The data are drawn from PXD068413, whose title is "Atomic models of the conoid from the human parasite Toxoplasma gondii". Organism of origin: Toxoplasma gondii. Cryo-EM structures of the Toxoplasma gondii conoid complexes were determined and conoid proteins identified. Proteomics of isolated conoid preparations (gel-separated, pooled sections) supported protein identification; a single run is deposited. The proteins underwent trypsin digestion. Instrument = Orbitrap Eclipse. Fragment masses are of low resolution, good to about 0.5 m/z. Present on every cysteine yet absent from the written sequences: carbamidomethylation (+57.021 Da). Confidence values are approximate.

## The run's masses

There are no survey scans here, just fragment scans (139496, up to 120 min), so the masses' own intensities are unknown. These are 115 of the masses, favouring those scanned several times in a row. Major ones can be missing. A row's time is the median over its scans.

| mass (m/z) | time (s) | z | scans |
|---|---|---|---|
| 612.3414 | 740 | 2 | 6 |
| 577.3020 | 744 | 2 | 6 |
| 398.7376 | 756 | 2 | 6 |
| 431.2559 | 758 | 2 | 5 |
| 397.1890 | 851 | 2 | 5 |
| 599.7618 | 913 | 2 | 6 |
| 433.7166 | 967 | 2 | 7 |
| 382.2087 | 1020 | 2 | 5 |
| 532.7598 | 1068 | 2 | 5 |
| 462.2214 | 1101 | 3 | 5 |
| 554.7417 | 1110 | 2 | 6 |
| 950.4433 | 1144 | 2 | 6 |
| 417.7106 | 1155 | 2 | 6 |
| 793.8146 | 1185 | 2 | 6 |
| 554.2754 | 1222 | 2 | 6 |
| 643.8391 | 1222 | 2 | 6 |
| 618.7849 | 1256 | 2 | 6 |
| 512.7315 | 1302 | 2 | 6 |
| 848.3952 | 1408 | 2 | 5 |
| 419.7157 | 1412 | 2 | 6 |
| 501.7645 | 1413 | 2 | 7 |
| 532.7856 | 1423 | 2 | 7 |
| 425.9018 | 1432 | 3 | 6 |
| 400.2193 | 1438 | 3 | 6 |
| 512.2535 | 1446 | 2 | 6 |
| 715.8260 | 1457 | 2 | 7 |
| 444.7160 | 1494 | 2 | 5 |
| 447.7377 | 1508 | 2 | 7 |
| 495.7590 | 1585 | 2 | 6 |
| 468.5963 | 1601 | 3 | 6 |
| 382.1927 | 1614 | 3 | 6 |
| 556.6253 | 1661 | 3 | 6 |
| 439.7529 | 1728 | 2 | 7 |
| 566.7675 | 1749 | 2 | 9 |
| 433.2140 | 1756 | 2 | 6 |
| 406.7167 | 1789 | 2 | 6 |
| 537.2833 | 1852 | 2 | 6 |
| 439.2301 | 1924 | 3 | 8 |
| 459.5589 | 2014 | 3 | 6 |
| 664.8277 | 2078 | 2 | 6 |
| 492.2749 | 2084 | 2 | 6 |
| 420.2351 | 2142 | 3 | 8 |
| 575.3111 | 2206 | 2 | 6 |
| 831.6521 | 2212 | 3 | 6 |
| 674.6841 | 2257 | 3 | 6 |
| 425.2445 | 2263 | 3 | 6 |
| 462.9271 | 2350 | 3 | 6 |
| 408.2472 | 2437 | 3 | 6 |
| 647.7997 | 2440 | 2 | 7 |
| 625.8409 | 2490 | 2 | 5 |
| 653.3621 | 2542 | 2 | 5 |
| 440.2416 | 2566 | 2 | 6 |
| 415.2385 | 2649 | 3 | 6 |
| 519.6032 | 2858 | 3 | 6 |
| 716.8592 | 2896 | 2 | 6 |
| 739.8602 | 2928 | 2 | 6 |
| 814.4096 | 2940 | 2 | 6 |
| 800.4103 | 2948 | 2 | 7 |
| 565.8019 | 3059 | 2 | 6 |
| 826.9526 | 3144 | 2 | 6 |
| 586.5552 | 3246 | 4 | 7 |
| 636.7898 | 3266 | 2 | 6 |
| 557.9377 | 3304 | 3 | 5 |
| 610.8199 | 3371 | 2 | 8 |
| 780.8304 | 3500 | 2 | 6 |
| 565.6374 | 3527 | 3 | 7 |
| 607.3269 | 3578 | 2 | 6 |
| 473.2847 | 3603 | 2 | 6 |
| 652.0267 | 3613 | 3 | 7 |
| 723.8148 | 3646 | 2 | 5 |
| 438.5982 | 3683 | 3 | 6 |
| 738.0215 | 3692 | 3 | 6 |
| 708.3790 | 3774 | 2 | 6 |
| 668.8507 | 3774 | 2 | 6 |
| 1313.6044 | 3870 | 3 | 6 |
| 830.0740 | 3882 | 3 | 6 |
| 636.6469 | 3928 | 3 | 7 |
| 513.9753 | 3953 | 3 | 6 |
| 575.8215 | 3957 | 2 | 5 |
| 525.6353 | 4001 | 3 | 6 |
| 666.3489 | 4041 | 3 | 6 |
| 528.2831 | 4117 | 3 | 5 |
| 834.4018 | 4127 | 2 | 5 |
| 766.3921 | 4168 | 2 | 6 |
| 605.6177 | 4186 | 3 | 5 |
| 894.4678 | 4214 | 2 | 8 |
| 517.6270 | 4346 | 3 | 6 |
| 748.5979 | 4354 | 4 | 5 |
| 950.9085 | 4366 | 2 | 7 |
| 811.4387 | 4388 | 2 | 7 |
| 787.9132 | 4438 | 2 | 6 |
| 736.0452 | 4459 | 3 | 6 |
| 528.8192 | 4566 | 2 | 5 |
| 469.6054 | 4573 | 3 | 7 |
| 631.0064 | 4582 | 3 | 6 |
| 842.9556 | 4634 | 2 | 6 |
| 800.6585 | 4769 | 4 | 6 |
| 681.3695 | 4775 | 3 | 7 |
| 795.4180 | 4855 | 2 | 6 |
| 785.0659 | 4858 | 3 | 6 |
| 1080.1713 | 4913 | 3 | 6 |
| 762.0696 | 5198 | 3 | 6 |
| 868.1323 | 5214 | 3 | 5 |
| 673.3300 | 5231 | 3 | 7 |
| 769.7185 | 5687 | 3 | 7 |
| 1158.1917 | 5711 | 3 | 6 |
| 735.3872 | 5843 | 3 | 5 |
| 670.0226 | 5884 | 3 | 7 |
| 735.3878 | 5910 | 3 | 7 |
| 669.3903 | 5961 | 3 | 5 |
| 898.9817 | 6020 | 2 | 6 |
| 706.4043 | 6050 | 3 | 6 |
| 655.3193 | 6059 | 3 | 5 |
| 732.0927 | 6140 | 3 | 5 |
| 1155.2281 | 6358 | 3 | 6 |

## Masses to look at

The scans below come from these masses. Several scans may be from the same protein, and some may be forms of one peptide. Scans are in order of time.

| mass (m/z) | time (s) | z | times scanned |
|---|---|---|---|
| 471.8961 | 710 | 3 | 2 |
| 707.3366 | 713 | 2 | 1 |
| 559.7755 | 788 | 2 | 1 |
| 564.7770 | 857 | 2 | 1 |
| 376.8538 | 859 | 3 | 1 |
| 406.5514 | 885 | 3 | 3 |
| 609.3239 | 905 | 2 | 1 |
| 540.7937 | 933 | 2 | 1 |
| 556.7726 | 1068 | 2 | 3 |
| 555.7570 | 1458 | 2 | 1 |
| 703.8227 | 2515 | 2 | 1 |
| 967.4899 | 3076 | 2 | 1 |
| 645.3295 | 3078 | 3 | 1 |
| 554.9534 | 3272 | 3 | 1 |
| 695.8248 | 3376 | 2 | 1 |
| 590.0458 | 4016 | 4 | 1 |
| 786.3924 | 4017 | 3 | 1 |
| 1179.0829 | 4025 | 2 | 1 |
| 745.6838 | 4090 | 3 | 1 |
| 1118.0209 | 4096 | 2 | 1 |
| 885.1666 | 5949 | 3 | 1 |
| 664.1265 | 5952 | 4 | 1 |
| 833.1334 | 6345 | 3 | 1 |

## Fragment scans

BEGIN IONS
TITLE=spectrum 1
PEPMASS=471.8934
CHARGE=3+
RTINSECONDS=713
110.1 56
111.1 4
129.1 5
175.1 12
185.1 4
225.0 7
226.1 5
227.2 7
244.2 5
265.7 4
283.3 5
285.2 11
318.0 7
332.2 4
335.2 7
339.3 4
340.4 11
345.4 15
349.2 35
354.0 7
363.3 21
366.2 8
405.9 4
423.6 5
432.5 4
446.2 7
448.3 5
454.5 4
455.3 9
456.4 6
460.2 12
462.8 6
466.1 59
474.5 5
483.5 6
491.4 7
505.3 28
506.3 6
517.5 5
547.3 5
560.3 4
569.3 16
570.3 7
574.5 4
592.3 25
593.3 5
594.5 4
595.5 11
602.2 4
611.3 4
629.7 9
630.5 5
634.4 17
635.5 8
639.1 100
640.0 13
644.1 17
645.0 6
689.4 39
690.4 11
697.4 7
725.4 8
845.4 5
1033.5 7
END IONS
Annotation:
y1 175.1
y3 349.2
y4 448.3
y5 505.3
y6 592.3
y7 689.4
y7^2+ 345.4
y10 1033.5
y10^2+ 517.5
y11^2+ 595.5
y12^2+ 639.1
b5^2+ 283.3
b6 725.4
b6^2+ 363.3
b8^2+ 455.3
y2-H2O 244.2
b5-H2O 547.3
prec-H2O^3+ 466.1
imm. H 110.1
y5 isotope 506.3
y6 isotope 593.3
y7 isotope 690.4
Top candidate: HSRPSCPSGVSSR
Chance of being right: 99%
Source protein: Uncharacterized protein (TGRH88_042670, A0A7J6K1T3)

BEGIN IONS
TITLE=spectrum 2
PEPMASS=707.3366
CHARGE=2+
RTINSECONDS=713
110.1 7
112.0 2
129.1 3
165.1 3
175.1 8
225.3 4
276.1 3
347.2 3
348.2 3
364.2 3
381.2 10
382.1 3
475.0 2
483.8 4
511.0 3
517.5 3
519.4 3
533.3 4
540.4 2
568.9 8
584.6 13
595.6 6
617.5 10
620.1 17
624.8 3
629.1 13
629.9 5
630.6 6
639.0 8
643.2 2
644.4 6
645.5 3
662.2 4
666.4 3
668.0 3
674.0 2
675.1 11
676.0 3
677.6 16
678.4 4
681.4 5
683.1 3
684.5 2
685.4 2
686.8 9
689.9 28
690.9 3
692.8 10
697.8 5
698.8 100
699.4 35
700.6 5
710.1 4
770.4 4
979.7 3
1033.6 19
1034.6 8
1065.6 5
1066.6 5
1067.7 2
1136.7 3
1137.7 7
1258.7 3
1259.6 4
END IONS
Same neutral mass as scan 1, in a different charge state and at about the same time. Recurring here: that scan's y1, y10, y10^2+ and y12^2+.
Annotation:
y1 175.1
y10 1033.6
y10^2+ 517.5
y12^2+ 639.0
b2 225.3
b3 381.2
b10 1065.6
y12-H2O 1258.7
y12-NH3 1259.6
b3-NH3 364.2
prec-H2O^2+ 698.8
b3 isotope 382.1
y10 isotope 1034.6
Top candidate: HSRPSCPSGVSSR
Chance of being right: 98%
Source protein: Uncharacterized protein (TGRH88_042670, A0A7J6K1T3)

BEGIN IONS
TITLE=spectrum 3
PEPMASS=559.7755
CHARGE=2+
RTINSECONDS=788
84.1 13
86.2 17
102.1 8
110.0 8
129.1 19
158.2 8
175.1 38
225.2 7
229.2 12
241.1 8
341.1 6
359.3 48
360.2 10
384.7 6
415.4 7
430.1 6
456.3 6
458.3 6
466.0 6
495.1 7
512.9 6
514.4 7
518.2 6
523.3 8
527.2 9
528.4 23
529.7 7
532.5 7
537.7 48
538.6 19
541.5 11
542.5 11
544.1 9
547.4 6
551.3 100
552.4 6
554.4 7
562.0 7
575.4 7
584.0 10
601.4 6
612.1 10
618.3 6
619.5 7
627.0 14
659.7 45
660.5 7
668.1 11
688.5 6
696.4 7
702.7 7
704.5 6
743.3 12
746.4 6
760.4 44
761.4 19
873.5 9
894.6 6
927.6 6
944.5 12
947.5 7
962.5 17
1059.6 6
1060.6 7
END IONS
Annotation:
y1 175.1
y3 359.3
y5 575.4
y6 704.5
y8 962.5
b3 415.4
b6 760.4
b7 873.5
b8 944.5
y1-NH3 158.2
y2-NH3 229.2
y4-H2O 456.3
b4-NH3 527.2
b6-NH3 743.3
b8-NH3 927.6
a1 129.1
imm. L/I 86.2
y3 isotope 360.2
b6 isotope 761.4
Top candidate: REEETDLAR
Chance of being right: 99%
Source protein: Uncharacterized protein (TGRH88_042670, A0A7J6K1T3)

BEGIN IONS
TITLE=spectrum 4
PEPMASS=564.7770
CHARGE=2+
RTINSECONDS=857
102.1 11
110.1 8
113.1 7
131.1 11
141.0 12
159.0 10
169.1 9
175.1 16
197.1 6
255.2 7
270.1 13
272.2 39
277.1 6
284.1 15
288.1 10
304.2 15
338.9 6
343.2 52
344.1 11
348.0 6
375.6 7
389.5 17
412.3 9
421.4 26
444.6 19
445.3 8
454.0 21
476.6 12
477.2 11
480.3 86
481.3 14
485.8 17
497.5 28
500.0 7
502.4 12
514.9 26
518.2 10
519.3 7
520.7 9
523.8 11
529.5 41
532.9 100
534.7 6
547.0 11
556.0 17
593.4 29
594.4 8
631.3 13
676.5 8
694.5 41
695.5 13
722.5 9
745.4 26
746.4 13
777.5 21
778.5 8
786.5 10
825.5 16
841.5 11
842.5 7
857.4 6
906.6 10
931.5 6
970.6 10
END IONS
Annotation:
y1 175.1
y2 272.2
y3 343.2
y4 480.3
y5 593.4
y6 694.5
y6^2+ 348.0
y7 841.5
y7^2+ 421.4
y8 970.6
y8^2+ 485.8
y9^2+ 529.5
b2 159.0
b3 288.1
b7 786.5
b8 857.4
y2-NH3 255.2
y6-H2O^2+ 338.9
b2-H2O 141.0
b3-H2O 270.1
b5-H2O 518.2
b6-H2O 631.3
a2 131.1
prec-H2O^2+ 556.0
imm. H 110.1
y4 isotope 481.3
y5 isotope 594.4
y6 isotope 695.5
y7 isotope 842.5
Top candidate: ASEM[Oxidation]TIHAPR
Chance of being right: 99%
Source protein: Uncharacterized protein (TGRH88_042670, A0A7J6K1T3)

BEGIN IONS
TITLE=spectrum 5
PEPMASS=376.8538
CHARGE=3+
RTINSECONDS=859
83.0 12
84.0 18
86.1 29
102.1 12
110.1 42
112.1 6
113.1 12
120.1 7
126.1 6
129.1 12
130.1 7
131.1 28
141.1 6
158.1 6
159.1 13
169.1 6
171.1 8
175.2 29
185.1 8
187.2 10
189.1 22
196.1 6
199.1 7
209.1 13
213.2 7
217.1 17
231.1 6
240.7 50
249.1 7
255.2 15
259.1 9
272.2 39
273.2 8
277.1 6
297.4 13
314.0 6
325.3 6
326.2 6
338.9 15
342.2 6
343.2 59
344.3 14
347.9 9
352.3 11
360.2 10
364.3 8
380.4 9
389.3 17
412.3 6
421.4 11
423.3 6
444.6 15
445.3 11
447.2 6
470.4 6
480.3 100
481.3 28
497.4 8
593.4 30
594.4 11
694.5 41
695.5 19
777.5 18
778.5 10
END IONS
Same neutral mass as scan 4, at another charge and at about the same time. The peaks in common include that scan's y1, y2, y3, y4, y5, y6, y6^2+ and y7^2+.
Annotation:
y1 175.2
y2 272.2
y3 343.2
y4 480.3
y4^2+ 240.7
y5 593.4
y5^2+ 297.4
y6 694.5
y6^2+ 347.9
y7^2+ 421.4
b2 159.1
y1-NH3 158.1
y2-NH3 255.2
y6-H2O^2+ 338.9
y7-H2O^2+ 412.3
b2-H2O 141.1
a2 131.1
imm. L/I 86.1
imm. H 110.1
y4 isotope 481.3
y5 isotope 594.4
y6 isotope 695.5
Top candidate: ASEM[Oxidation]TIHAPR
Chance of being right: 99%
Source protein: Uncharacterized protein (TGRH88_042670, A0A7J6K1T3)

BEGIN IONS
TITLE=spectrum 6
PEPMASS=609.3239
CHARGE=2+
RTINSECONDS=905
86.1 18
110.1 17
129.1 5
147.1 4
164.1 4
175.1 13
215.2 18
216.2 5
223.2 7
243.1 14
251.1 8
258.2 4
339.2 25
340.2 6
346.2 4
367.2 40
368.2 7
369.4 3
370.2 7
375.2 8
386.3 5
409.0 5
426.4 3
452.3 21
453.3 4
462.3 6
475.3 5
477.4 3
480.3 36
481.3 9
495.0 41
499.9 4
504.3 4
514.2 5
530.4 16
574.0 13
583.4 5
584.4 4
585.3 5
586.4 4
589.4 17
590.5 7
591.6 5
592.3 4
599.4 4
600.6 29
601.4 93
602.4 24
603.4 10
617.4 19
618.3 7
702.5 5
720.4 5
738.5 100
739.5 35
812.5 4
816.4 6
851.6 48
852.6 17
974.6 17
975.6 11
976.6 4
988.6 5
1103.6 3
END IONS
Annotation:
y1 175.1
y3 375.2
y4 504.3
y5 601.4
y6 738.5
y7 851.6
y7^2+ 426.4
y8 988.6
y8^2+ 495.0
y9^2+ 530.4
y10^2+ 574.0
b4 367.2
b5 480.3
b6 617.4
y5-H2O 583.4
y6-H2O 720.4
b5-H2O 462.3
b6-H2O 599.4
a4 339.2
a5 452.3
a6 589.4
prec-H2O^2+ 600.6
imm. L/I 86.1
imm. H 110.1
b4 isotope 368.2
b5 isotope 481.3
y5 isotope 602.4
b6 isotope 618.3
y6 isotope 739.5
y7 isotope 852.6
Top candidate: ASAHLHPELSR
Chance of being right: 99%
Source protein: Uncharacterized protein (TGRH88_042670, A0A7J6K1T3)

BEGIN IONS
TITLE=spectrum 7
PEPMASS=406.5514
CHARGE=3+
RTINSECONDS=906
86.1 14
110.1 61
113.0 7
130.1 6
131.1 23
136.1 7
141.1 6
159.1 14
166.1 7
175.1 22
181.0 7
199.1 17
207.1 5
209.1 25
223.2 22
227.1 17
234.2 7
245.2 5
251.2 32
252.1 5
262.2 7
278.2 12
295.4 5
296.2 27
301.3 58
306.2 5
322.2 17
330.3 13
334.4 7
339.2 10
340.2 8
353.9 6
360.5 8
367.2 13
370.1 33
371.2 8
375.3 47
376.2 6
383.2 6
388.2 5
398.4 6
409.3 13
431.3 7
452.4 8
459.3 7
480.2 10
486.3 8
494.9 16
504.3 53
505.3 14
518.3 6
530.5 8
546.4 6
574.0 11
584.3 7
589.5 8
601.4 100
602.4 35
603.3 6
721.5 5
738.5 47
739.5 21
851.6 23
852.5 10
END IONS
The same neutral mass as scan 6, in a different charge state and at about the same time. The peaks in common include scan 6's y3, y4, y5, y6, y7, y8^2+, y9^2+ and y10^2+.
Annotation:
y1 175.1
y2 262.2
y3 375.3
y4 504.3
y5 601.4
y5^2+ 301.3
y6 738.5
y6^2+ 370.1
y7 851.6
y8^2+ 494.9
y8^3+ 330.3
y9^2+ 530.5
y10^2+ 574.0
b2 159.1
b4 367.2
b5 480.2
y2-NH3 245.2
y5-NH3 584.3
y6-NH3 721.5
b2-H2O 141.1
a2 131.1
a4 339.2
imm. L/I 86.1
imm. H 110.1
y3 isotope 376.2
y4 isotope 505.3
y5 isotope 602.4
y6 isotope 739.5
y7 isotope 852.5
Top candidate: ASAHLHPELSR
Chance of being right: 99%
Source protein: Uncharacterized protein (TGRH88_042670, A0A7J6K1T3)

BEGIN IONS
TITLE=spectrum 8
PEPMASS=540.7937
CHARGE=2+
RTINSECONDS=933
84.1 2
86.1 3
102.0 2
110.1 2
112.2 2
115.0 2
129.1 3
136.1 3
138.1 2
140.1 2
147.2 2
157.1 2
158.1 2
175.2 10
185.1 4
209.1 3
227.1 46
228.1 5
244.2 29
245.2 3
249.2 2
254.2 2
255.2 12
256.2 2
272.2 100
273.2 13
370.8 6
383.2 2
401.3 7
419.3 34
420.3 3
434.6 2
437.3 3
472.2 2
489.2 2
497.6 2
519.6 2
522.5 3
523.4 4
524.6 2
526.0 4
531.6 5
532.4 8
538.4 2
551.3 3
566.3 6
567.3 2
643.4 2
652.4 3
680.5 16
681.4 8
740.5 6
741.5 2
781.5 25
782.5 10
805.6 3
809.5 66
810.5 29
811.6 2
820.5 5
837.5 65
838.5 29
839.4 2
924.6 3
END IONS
Annotation:
y1 175.2
y2 272.2
y3 401.3
y6 740.5
y6^2+ 370.8
y7 837.5
y7^2+ 419.3
b2 244.2
b5 551.3
b6 680.5
b7 809.5
y2-NH3 255.2
y7-NH3 820.5
b2-NH3 227.1
a5 523.4
a6 652.4
a7 781.5
imm. L/I 86.1
b6 isotope 681.4
y6 isotope 741.5
b7 isotope 810.5
y7 isotope 838.5
Top candidate: SRPPLEEPR
Chance of being right: 99%
Source protein: Uncharacterized protein (TGRH88_042670, A0A7J6K1T3)

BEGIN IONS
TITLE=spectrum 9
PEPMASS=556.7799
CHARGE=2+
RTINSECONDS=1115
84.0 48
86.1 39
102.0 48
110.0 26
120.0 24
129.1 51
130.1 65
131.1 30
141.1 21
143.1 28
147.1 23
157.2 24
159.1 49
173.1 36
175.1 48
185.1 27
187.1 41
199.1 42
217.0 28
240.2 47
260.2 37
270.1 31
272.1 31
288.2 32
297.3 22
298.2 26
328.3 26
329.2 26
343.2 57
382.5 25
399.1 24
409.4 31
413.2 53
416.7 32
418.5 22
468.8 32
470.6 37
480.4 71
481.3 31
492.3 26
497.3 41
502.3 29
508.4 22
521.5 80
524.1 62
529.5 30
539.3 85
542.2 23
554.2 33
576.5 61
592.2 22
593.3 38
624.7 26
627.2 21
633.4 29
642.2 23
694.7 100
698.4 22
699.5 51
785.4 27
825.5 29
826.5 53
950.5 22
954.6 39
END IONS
Compared with scan 4, this peptide measures about 15.99 Da lighter. Shared peaks include that scan's b2, b3, y1, y2, y3, y4 and y5. Moved by the same mass, divided by the ion's charge: that scan's y7 to 825.5, y7^2+ to 413.2, y8 to 954.6, y9^2+ to 521.5.
Annotation:
y1 175.1
y2 272.1
y3 343.2
y4 480.4
y5 593.3
y5^2+ 297.3
y7 825.5
y7^2+ 413.2
y8 954.6
y9^2+ 521.5
b2 159.1
b3 288.2
b6 633.4
y1-H2O 157.2
b2-H2O 141.1
a3 260.2
imm. L/I 86.1
imm. H 110.0
y4 isotope 481.3
Top candidate: ASEMTIHAPR
Chance of being right: 99%
Source protein: Uncharacterized protein (TGRH88_042670, A0A7J6K1T3)

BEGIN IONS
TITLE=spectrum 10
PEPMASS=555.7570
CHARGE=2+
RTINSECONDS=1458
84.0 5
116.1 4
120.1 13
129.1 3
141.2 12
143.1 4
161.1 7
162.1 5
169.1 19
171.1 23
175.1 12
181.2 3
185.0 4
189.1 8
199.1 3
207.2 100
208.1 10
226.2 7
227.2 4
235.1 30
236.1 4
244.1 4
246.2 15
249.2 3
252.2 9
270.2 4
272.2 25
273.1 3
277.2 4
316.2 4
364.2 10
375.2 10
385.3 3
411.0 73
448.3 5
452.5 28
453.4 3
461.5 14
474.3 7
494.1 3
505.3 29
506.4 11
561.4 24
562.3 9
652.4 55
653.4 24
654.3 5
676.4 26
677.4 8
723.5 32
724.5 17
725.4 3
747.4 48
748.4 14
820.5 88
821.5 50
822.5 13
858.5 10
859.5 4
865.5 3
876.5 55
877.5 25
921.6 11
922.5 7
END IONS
Annotation:
y1 175.1
y2 246.2
y3 375.2
y4 474.3
y5 561.4
y6 676.4
y7 747.4
y8 876.5
b2 235.1
b3 364.2
b8 865.5
y5-H2O^2+ 272.2
y8-H2O 858.5
a2 207.2
imm. F 120.1
y5 isotope 562.3
y6 isotope 677.4
y7 isotope 748.4
y8 isotope 877.5
Top candidate: SFEADSVEAR
Chance of being right: 99%
Source protein: Uncharacterized protein (TGRH88_042670, A0A7J6K1T3)

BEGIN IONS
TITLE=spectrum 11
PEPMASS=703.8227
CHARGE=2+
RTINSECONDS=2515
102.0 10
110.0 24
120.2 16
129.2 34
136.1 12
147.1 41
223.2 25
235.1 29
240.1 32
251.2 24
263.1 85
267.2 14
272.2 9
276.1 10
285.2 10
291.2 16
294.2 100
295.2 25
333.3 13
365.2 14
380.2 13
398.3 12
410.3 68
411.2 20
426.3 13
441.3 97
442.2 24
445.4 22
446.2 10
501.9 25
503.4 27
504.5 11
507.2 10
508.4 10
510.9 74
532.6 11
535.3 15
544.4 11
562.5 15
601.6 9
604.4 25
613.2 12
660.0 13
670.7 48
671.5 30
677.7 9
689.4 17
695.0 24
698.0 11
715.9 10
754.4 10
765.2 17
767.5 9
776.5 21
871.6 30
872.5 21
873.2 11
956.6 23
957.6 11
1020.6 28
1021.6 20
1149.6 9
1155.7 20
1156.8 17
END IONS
Annotation:
y3 333.3
y5 503.4
y6 689.4
y7 776.5
y9 1020.6
y9^2+ 510.9
y10 1149.6
b2-H2O 240.1
b5-H2O 613.2
a1 102.0
prec-H2O^2+ 695.0
y5 isotope 504.5
y9 isotope 1021.6
Top candidate: EQEPM[Oxidation]SWGLSAR
Chance of being right: 99%
Source protein: Uncharacterized protein (TGRH88_042670, A0A7J6K1T3)

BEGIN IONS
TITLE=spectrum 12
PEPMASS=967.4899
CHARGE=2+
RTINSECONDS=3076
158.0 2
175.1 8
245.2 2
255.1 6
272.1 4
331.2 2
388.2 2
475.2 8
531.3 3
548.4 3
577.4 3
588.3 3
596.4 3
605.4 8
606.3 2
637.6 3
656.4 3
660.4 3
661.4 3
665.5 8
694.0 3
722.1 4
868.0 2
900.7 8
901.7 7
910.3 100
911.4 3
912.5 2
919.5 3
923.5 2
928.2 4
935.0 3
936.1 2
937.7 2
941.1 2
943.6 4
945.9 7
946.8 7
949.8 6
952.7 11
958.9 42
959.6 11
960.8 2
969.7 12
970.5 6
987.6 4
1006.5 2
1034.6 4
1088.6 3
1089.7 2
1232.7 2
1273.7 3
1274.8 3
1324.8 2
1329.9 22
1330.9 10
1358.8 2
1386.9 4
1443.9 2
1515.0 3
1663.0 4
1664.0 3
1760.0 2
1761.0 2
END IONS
Annotation:
y1 175.1
y6 548.4
y7 661.4
y10 900.7
y11 987.6
y12 1088.6
y14 1232.7
y15 1329.9
y15^2+ 665.5
y16^2+ 722.1
y18 1663.0
y19^2+ 910.3
b2 272.1
b5 605.4
b10 1034.6
b13 1273.7
b14 1386.9
b15 1443.9
b16 1515.0
b19 1760.0
y2-NH3 245.2
y6-NH3 531.3
y11-H2O 969.7
b2-NH3 255.1
b4-NH3 475.2
b5-NH3 588.3
a5 577.4
a9 919.5
prec-H2O^2+ 958.9
b5 isotope 606.3
y12 isotope 1089.7
b13 isotope 1274.8
y15 isotope 1330.9
y18 isotope 1664.0
b19 isotope 1761.0
Top candidate: DRYGLPGSTSPAALGASASR
Chance of being right: 99%
Source protein: Uncharacterized protein (TGRH88_042670, A0A7J6K1T3)

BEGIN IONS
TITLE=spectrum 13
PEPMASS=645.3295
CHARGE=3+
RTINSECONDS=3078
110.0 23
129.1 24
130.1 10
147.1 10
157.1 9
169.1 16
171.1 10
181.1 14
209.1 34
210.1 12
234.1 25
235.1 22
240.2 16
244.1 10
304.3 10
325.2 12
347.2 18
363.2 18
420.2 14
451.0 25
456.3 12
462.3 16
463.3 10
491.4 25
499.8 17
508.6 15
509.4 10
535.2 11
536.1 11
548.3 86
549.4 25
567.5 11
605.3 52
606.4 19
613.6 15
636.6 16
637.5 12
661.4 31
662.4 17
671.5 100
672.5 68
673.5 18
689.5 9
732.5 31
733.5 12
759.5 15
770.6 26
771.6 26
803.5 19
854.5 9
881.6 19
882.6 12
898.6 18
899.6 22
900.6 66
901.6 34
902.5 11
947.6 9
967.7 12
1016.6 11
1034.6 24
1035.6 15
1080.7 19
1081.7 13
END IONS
The same neutral mass as scan 12, at another charge and at about the same time. Recurring here: scan 12's b5, b10, y6, y7 and y10.
Annotation:
y4 420.2
y5 491.4
y6 548.3
y7 661.4
y8 732.5
y9 803.5
y10 900.6
y10^2+ 451.0
b5 605.3
b7 759.5
b9 947.6
b10 1034.6
b10-H2O 1016.6
a2 or y2-H2O 244.1
y6 isotope 549.4
b5 isotope 606.4
y7 isotope 662.4
y8 isotope 733.5
y10 isotope 901.6
b10 isotope 1035.6
Top candidate: DRYGLPGSTSPAALGASASR
Chance of being right: 99%
Source protein: Uncharacterized protein (TGRH88_042670, A0A7J6K1T3)

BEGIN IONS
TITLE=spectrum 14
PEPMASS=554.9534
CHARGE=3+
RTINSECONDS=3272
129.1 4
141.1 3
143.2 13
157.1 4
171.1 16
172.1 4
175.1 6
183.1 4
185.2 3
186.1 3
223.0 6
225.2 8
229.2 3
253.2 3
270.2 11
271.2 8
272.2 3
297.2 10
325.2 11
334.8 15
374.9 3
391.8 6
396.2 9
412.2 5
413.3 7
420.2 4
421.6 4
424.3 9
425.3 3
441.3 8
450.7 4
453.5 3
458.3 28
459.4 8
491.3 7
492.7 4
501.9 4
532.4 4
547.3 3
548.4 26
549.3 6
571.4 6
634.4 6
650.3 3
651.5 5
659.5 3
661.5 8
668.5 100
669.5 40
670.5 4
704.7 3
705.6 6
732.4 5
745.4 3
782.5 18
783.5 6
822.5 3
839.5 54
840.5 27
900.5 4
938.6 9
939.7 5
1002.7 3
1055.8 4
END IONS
Relative to scan 12, the neutral mass is about 271.13 Da lighter. The peaks in common include scan 12's y1, y6, y7 and y10. Moved by the same mass: that scan's b13 to 1002.7 (b11 here).
Annotation:
y1 175.1
y4 420.2
y5 491.3
y6 548.4
y7 661.5
y8 732.4
y10 900.5
b11 1002.7
b11^2+ 501.9
b4-H2O 413.3
y6 isotope 549.3
Top candidate: YGLPGSTSPAALGASASR
Chance of being right: 90%
Source protein: Uncharacterized protein (TGRH88_042670, A0A7J6K1T3)

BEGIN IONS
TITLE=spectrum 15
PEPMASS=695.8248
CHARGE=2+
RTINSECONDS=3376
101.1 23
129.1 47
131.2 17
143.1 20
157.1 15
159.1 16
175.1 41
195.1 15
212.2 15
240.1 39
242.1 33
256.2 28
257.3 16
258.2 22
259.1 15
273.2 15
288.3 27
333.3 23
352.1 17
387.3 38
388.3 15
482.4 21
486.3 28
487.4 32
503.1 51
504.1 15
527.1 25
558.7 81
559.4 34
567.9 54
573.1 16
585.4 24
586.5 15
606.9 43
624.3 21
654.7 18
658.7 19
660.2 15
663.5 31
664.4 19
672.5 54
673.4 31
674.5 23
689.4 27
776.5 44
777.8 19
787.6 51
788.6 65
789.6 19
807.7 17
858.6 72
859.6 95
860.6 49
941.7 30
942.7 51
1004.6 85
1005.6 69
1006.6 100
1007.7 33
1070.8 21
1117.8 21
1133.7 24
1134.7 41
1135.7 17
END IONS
Relative to scan 11, this peptide measures about 16.00 Da lighter. Shared peaks include scan 11's y3, y6 and y7. Shifted by that mass: that scan's y9 to 1004.6, y10 to 1133.7.
Annotation:
y1 175.1
y3 333.3
y6 689.4
y7 776.5
y9 1004.6
y10 1133.7
b2 258.2
b3 387.3
y1-H2O 157.1
y5-NH3 486.3
b2-H2O 240.1
y9^2+ or y5 503.1
imm. W 159.1
y9 isotope 1005.6
Top candidate: EQEPMSWGLSAR
Chance of being right: 99%
Source protein: Uncharacterized protein (TGRH88_042670, A0A7J6K1T3)

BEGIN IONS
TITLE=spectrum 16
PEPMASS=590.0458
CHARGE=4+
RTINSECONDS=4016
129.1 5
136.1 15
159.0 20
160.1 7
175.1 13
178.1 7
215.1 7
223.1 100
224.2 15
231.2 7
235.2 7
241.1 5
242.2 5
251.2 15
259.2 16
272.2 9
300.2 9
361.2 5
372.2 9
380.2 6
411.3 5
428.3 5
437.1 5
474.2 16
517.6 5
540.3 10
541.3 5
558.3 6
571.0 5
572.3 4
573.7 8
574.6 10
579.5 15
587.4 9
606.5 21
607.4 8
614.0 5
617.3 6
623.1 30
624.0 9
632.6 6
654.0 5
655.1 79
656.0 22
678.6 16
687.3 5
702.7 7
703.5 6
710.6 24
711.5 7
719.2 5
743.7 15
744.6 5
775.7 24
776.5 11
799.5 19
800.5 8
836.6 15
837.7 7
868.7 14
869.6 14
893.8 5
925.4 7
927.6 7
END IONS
Annotation:
y1 175.1
y3 361.2
y4 474.2
y5 587.4
y7 799.5
y8 927.6
y10^2+ 606.5
y11^2+ 655.1
y12^2+ 719.2
y13^2+ 775.7
y14^2+ 868.7
y14^3+ 579.5
b2 251.2
b3 380.2
y2-H2O 272.2
a2 223.1
imm. Y 136.1
imm. W 159.0
y7 isotope 800.5
Top candidate: SYEELWLQPHM[Oxidation]KPDIIADR
Chance of being right: 99%
Source protein: Uncharacterized protein (TGRH88_042670, A0A7J6K1T3)

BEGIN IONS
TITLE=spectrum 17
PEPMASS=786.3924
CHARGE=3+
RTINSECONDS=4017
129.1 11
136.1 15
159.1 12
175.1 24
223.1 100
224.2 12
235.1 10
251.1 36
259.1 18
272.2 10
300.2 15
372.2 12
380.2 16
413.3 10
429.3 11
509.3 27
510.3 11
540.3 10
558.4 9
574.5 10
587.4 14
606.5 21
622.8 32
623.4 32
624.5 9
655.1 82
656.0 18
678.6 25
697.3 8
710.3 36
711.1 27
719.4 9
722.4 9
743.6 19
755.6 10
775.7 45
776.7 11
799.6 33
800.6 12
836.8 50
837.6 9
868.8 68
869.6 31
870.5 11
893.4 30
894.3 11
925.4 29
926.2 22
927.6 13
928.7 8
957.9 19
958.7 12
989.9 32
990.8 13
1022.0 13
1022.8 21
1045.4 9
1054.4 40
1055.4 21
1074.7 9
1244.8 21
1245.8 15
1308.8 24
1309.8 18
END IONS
The same neutral mass as scan 16, at another charge and at about the same time. Recurring here: scan 16's y1, y5, y7, y8, y10^2+, y11^2+, y13^2+ and y14^2+.
Annotation:
y1 175.1
y5 587.4
y7 799.6
y8 927.6
y9 1074.7
y10^2+ 606.5
y11 1308.8
y11^2+ 655.1
y13^2+ 775.7
y14^2+ 868.8
y15^2+ 925.4
y16^2+ 989.9
y17^2+ 1054.4
b2 251.1
b3 380.2
b4 509.3
y2-H2O 272.2
a2 223.1
imm. Y 136.1
imm. W 159.1
b4 isotope 510.3
y7 isotope 800.6
y8 isotope 928.7
y11 isotope 1309.8
Top candidate: SYEELWLQPHM[Oxidation]KPDIIADR
Chance of being right: 99%
Source protein: Uncharacterized protein (TGRH88_042670, A0A7J6K1T3)

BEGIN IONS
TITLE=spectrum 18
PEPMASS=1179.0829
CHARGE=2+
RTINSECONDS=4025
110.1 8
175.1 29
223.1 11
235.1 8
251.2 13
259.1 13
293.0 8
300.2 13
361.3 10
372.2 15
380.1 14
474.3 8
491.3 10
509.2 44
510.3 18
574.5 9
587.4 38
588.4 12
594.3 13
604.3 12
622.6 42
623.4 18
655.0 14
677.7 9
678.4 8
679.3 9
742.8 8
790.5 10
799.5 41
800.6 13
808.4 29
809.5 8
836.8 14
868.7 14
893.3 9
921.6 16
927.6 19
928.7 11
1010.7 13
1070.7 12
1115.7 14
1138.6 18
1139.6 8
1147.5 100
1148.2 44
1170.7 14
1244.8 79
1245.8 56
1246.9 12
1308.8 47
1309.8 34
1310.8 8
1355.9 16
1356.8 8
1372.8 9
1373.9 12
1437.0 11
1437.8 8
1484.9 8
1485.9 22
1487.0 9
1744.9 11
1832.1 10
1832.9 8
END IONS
Same neutral mass as scan 16, at another charge and at about the same time. Shared peaks include that scan's y1, y3, y4, y5, y7, y8, y11^2+ and y14^2+.
Annotation:
y1 175.1
y3 361.3
y4 474.3
y5 587.4
y7 799.5
y8 927.6
y11 1308.8
y11^2+ 655.0
y14^2+ 868.7
b2 251.2
b3 380.1
b4 509.2
b6 808.4
b7 921.6
y15-NH3 1832.1
b4-H2O 491.3
b5-H2O 604.3
b6-H2O 790.5
a2 223.1
a5 594.3
imm. H 110.1
b4 isotope 510.3
y5 isotope 588.4
y7 isotope 800.6
b6 isotope 809.5
y8 isotope 928.7
y11 isotope 1309.8
y15-NH3 isotope 1832.9
Top candidate: SYEELWLQPHM[Oxidation]KPDIIADR
Chance of being right: 99%
Source protein: Uncharacterized protein (TGRH88_042670, A0A7J6K1T3)

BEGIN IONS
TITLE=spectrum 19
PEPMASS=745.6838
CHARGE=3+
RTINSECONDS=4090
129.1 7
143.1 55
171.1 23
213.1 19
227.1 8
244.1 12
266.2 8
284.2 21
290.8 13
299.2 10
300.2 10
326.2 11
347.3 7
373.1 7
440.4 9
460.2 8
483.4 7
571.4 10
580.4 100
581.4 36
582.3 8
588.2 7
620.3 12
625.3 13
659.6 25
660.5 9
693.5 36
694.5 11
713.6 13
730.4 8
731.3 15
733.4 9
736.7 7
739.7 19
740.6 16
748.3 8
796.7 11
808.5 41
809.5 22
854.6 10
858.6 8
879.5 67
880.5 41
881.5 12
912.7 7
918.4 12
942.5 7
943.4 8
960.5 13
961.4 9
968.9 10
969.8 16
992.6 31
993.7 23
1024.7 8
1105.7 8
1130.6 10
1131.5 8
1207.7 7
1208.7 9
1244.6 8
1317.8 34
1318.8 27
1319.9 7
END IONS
Annotation:
y2 284.2
y4 483.4
y5 580.4
y5^2+ 290.8
y6 693.5
y6^2+ 347.3
y7 808.5
y8 879.5
y9 992.6
y10 1105.7
y12 1317.8
y12^2+ 659.6
y13^2+ 739.7
y14^2+ 796.7
y17^2+ 968.9
b2 171.1
b3 299.2
b8 918.4
b10 1130.6
b17^2+ 912.7
y2-H2O 266.2
a2 143.1
y8^2+ or y12^3+ 440.4
y13-H2O^2+ or a7 730.4
y5 isotope 581.4
y6 isotope 694.5
y7 isotope 809.5
y8 isotope 880.5
y9 isotope 993.7
b10 isotope 1131.5
y12 isotope 1318.8
Top candidate: GLQDDDNCPDLLADLPAQHK
Chance of being right: 99%
Source protein: Uncharacterized protein (TGRH88_042670, A0A7J6K1T3)

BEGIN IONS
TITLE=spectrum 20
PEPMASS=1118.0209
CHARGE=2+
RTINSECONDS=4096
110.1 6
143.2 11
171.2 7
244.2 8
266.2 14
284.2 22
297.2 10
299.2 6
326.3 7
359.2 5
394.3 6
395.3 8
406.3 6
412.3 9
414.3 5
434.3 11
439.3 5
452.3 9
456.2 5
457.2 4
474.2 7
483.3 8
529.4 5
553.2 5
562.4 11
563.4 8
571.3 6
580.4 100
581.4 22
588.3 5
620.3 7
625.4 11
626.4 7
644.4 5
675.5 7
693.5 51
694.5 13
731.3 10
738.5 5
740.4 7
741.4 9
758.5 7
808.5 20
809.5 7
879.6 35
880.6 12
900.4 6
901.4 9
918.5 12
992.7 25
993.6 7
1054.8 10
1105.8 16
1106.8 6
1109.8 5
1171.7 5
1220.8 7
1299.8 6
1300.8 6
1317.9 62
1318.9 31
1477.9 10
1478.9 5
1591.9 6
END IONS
Same neutral mass as scan 19, at another charge and at about the same time. The peaks in common include that scan's y4, y5, y6, y7, y8, y9, y10 and y12.
Annotation:
y2 284.2
y3 412.3
y4 483.3
y5 580.4
y6 693.5
y7 808.5
y8 879.6
y9 992.7
y10 1105.8
y11 1220.8
y12 1317.9
y13 1477.9
y14 1591.9
b2 171.2
b3 299.2
b4 414.3
b5 529.4
b6 644.4
b7 758.5
b8 918.5
y2-H2O 266.2
y3-H2O 394.3
y3-NH3 395.3
y5-H2O 562.4
y6-H2O 675.5
y12-H2O 1299.8
y12-NH3 1300.8
b7-H2O 740.4
b7-NH3 741.4
b8-H2O 900.4
b8-NH3 901.4
a2 143.2
imm. H 110.1
y5 isotope 581.4
y6 isotope 694.5
y7 isotope 809.5
y8 isotope 880.6
y9 isotope 993.6
y10 isotope 1106.8
y12 isotope 1318.9
y13 isotope 1478.9
Top candidate: GLQDDDNCPDLLADLPAQHK
Chance of being right: 99%
Source protein: Uncharacterized protein (TGRH88_042670, A0A7J6K1T3)

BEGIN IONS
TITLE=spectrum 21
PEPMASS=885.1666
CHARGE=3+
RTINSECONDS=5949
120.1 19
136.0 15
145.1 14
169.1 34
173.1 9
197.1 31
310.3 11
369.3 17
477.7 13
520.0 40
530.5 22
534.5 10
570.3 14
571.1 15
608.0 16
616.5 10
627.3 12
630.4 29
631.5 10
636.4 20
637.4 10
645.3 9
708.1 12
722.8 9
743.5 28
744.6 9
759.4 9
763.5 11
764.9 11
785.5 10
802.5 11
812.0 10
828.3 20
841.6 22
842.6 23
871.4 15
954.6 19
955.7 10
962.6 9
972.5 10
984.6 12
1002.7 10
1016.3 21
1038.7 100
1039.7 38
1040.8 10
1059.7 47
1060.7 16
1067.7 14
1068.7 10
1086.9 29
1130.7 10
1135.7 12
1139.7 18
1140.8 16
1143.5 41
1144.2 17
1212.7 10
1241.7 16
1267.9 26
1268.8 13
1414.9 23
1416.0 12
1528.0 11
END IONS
Annotation:
y5 630.4
y6 743.5
y7 842.6
y9 1038.7
y9^2+ 520.0
y10 1139.7
y13 1414.9
y13^2+ 708.1
y14 1528.0
y14^2+ 764.9
y20^2+ 1086.9
y21^2+ 1143.5
y23^2+ 1241.7
b2 173.1
b4 369.3
b8 785.5
b14^2+ 722.8
y15-H2O^2+ 812.0
a2 145.1
y12 or y24-H2O^2+ 1267.9
imm. F 120.1
y5 isotope 631.5
y6 isotope 744.6
y9 isotope 1039.7
y10 isotope 1140.8
y13 isotope 1416.0
Top candidate: TAPVISESEVLLFGATPVVLPTEKR
Chance of being right: 99%
Source protein: Uncharacterized protein (TGRH88_042670, A0A7J6K1T3)

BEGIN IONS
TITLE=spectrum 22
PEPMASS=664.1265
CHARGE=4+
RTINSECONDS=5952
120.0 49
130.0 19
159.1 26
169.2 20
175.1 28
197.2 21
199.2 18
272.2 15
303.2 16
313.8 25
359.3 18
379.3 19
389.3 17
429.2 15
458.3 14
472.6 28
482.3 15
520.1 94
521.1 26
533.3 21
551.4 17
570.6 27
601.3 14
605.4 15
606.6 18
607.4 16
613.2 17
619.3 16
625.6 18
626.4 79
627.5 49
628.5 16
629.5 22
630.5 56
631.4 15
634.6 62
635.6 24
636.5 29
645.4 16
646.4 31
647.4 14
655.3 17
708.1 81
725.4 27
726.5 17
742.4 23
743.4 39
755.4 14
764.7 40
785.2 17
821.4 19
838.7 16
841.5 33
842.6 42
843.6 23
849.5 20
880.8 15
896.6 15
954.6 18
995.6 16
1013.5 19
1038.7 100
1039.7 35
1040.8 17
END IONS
Same neutral mass as scan 21, at another charge and at about the same time. Shared peaks include scan 21's y5, y6, y7, y9, y9^2+, y13^2+ and y14^2+.
Annotation:
y1 175.1
y2 303.2
y4 533.3
y5 630.5
y6 743.4
y7 842.6
y9 1038.7
y9^2+ 520.1
y10^2+ 570.6
y12^2+ 634.6
y13^2+ 708.1
y14^2+ 764.7
y15^2+ 821.4
b5 482.3
b10 1013.5
b6-H2O 551.4
b9-H2O 896.6
b10-H2O 995.6
imm. F 120.0
y5 isotope 631.4
y7 isotope 843.6
y9 isotope 1039.7
Top candidate: TAPVISESEVLLFGATPVVLPTEKR
Chance of being right: 99%
Source protein: Uncharacterized protein (TGRH88_042670, A0A7J6K1T3)

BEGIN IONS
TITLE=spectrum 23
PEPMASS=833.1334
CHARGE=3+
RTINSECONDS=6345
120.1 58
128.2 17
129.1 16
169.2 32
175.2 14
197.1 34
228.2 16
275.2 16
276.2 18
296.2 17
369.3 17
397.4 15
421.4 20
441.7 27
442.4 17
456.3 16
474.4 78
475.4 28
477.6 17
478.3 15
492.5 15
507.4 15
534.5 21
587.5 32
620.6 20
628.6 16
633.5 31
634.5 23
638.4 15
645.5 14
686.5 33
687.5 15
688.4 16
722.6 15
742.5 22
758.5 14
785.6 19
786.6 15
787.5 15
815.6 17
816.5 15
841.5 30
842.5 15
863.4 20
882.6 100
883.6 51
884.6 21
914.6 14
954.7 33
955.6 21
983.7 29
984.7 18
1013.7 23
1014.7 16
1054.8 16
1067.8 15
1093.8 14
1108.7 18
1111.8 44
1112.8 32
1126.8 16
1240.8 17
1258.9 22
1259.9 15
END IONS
Relative to scan 22, this peptide measures about 156.10 Da lighter. The peaks in common include that scan's b10. Moved by the same mass, divided by the ion's charge: that scan's y5 to 474.4 (y4 here), y6 to 587.5 (y5 here), y7 to 686.5 (y6 here), y9 to 882.6 (y8 here), y10^2+ to 492.5 (y9^2+ here).
Annotation:
y2 276.2
y4 474.4
y5 587.5
y6 686.5
y7 785.6
y8 882.6
y9 983.7
y9^2+ 492.5
y10 1054.8
y11 1111.8
y12 1258.9
b4 369.3
b9 914.6
b10 1013.7
b11 1126.8
b12^2+ 620.6
b14^2+ 722.6
y4-H2O 456.3
y11-H2O 1093.8
y12-H2O 1240.8
b11-H2O 1108.7
imm. F 120.1
y4 isotope 475.4
y6 isotope 687.5
y8 isotope 883.6
y9 isotope 984.7
b10 isotope 1014.7
y11 isotope 1112.8
y12 isotope 1259.9
Top candidate: TAPVISESEVLLFGATPVVLPTEK
Chance of being right: 99%
Source protein: Uncharacterized protein (TGRH88_042670, A0A7J6K1T3)

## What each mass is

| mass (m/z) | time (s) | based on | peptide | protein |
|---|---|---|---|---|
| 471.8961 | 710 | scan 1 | HSRPSCPSGVSSR | Uncharacterized protein (A0A7J6K1T3) |
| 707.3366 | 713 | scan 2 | HSRPSCPSGVSSR | Uncharacterized protein (A0A7J6K1T3) |
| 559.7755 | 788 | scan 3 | REEETDLAR | Uncharacterized protein (A0A7J6K1T3) |
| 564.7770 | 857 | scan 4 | ASEM[Oxidation]TIHAPR | Uncharacterized protein (A0A7J6K1T3) |
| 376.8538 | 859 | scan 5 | ASEM[Oxidation]TIHAPR | Uncharacterized protein (A0A7J6K1T3) |
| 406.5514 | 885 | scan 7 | ASAHLHPELSR | Uncharacterized protein (A0A7J6K1T3) |
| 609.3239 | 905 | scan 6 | ASAHLHPELSR | Uncharacterized protein (A0A7J6K1T3) |
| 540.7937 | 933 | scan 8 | SRPPLEEPR | Uncharacterized protein (A0A7J6K1T3) |
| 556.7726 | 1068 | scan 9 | ASEMTIHAPR | Uncharacterized protein (A0A7J6K1T3) |
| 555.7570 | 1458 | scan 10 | SFEADSVEAR | Uncharacterized protein (A0A7J6K1T3) |
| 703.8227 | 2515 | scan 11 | EQEPM[Oxidation]SWGLSAR | Uncharacterized protein (A0A7J6K1T3) |
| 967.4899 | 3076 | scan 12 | DRYGLPGSTSPAALGASASR | Uncharacterized protein (A0A7J6K1T3) |
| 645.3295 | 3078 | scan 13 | DRYGLPGSTSPAALGASASR | Uncharacterized protein (A0A7J6K1T3) |
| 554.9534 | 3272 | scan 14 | YGLPGSTSPAALGASASR | Uncharacterized protein (A0A7J6K1T3) |
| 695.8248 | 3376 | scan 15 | EQEPMSWGLSAR | Uncharacterized protein (A0A7J6K1T3) |
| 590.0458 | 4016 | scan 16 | SYEELWLQPHM[Oxidation]KPDIIADR | Uncharacterized protein (A0A7J6K1T3) |
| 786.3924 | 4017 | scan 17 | SYEELWLQPHM[Oxidation]KPDIIADR | Uncharacterized protein (A0A7J6K1T3) |
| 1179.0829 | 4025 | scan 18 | SYEELWLQPHM[Oxidation]KPDIIADR | Uncharacterized protein (A0A7J6K1T3) |
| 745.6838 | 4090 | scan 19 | GLQDDDNCPDLLADLPAQHK | Uncharacterized protein (A0A7J6K1T3) |
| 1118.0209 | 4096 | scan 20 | GLQDDDNCPDLLADLPAQHK | Uncharacterized protein (A0A7J6K1T3) |
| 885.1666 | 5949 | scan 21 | TAPVISESEVLLFGATPVVLPTEKR | Uncharacterized protein (A0A7J6K1T3) |
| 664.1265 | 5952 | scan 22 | TAPVISESEVLLFGATPVVLPTEKR | Uncharacterized protein (A0A7J6K1T3) |
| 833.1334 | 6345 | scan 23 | TAPVISESEVLLFGATPVVLPTEK | Uncharacterized protein (A0A7J6K1T3) |

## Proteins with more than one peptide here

- Scans 1, 2, 3, 4, 5, 6, 7, 8, 9, 10, 11, 12, 13, 14, 15, 16, 17, 18, 19, 20, 21, 22 and 23: 13 peptides of Uncharacterized protein (TGRH88_042670, A0A7J6K1T3). These scans cover residues 1093-1101, 1109-1118, 1126-1135, 1198-1208, 1226-1237, 1288-1296, 1301-1319, 1358-1377, 1384-1408, 1439-1451 and 1457-1476 of its 2191 residues.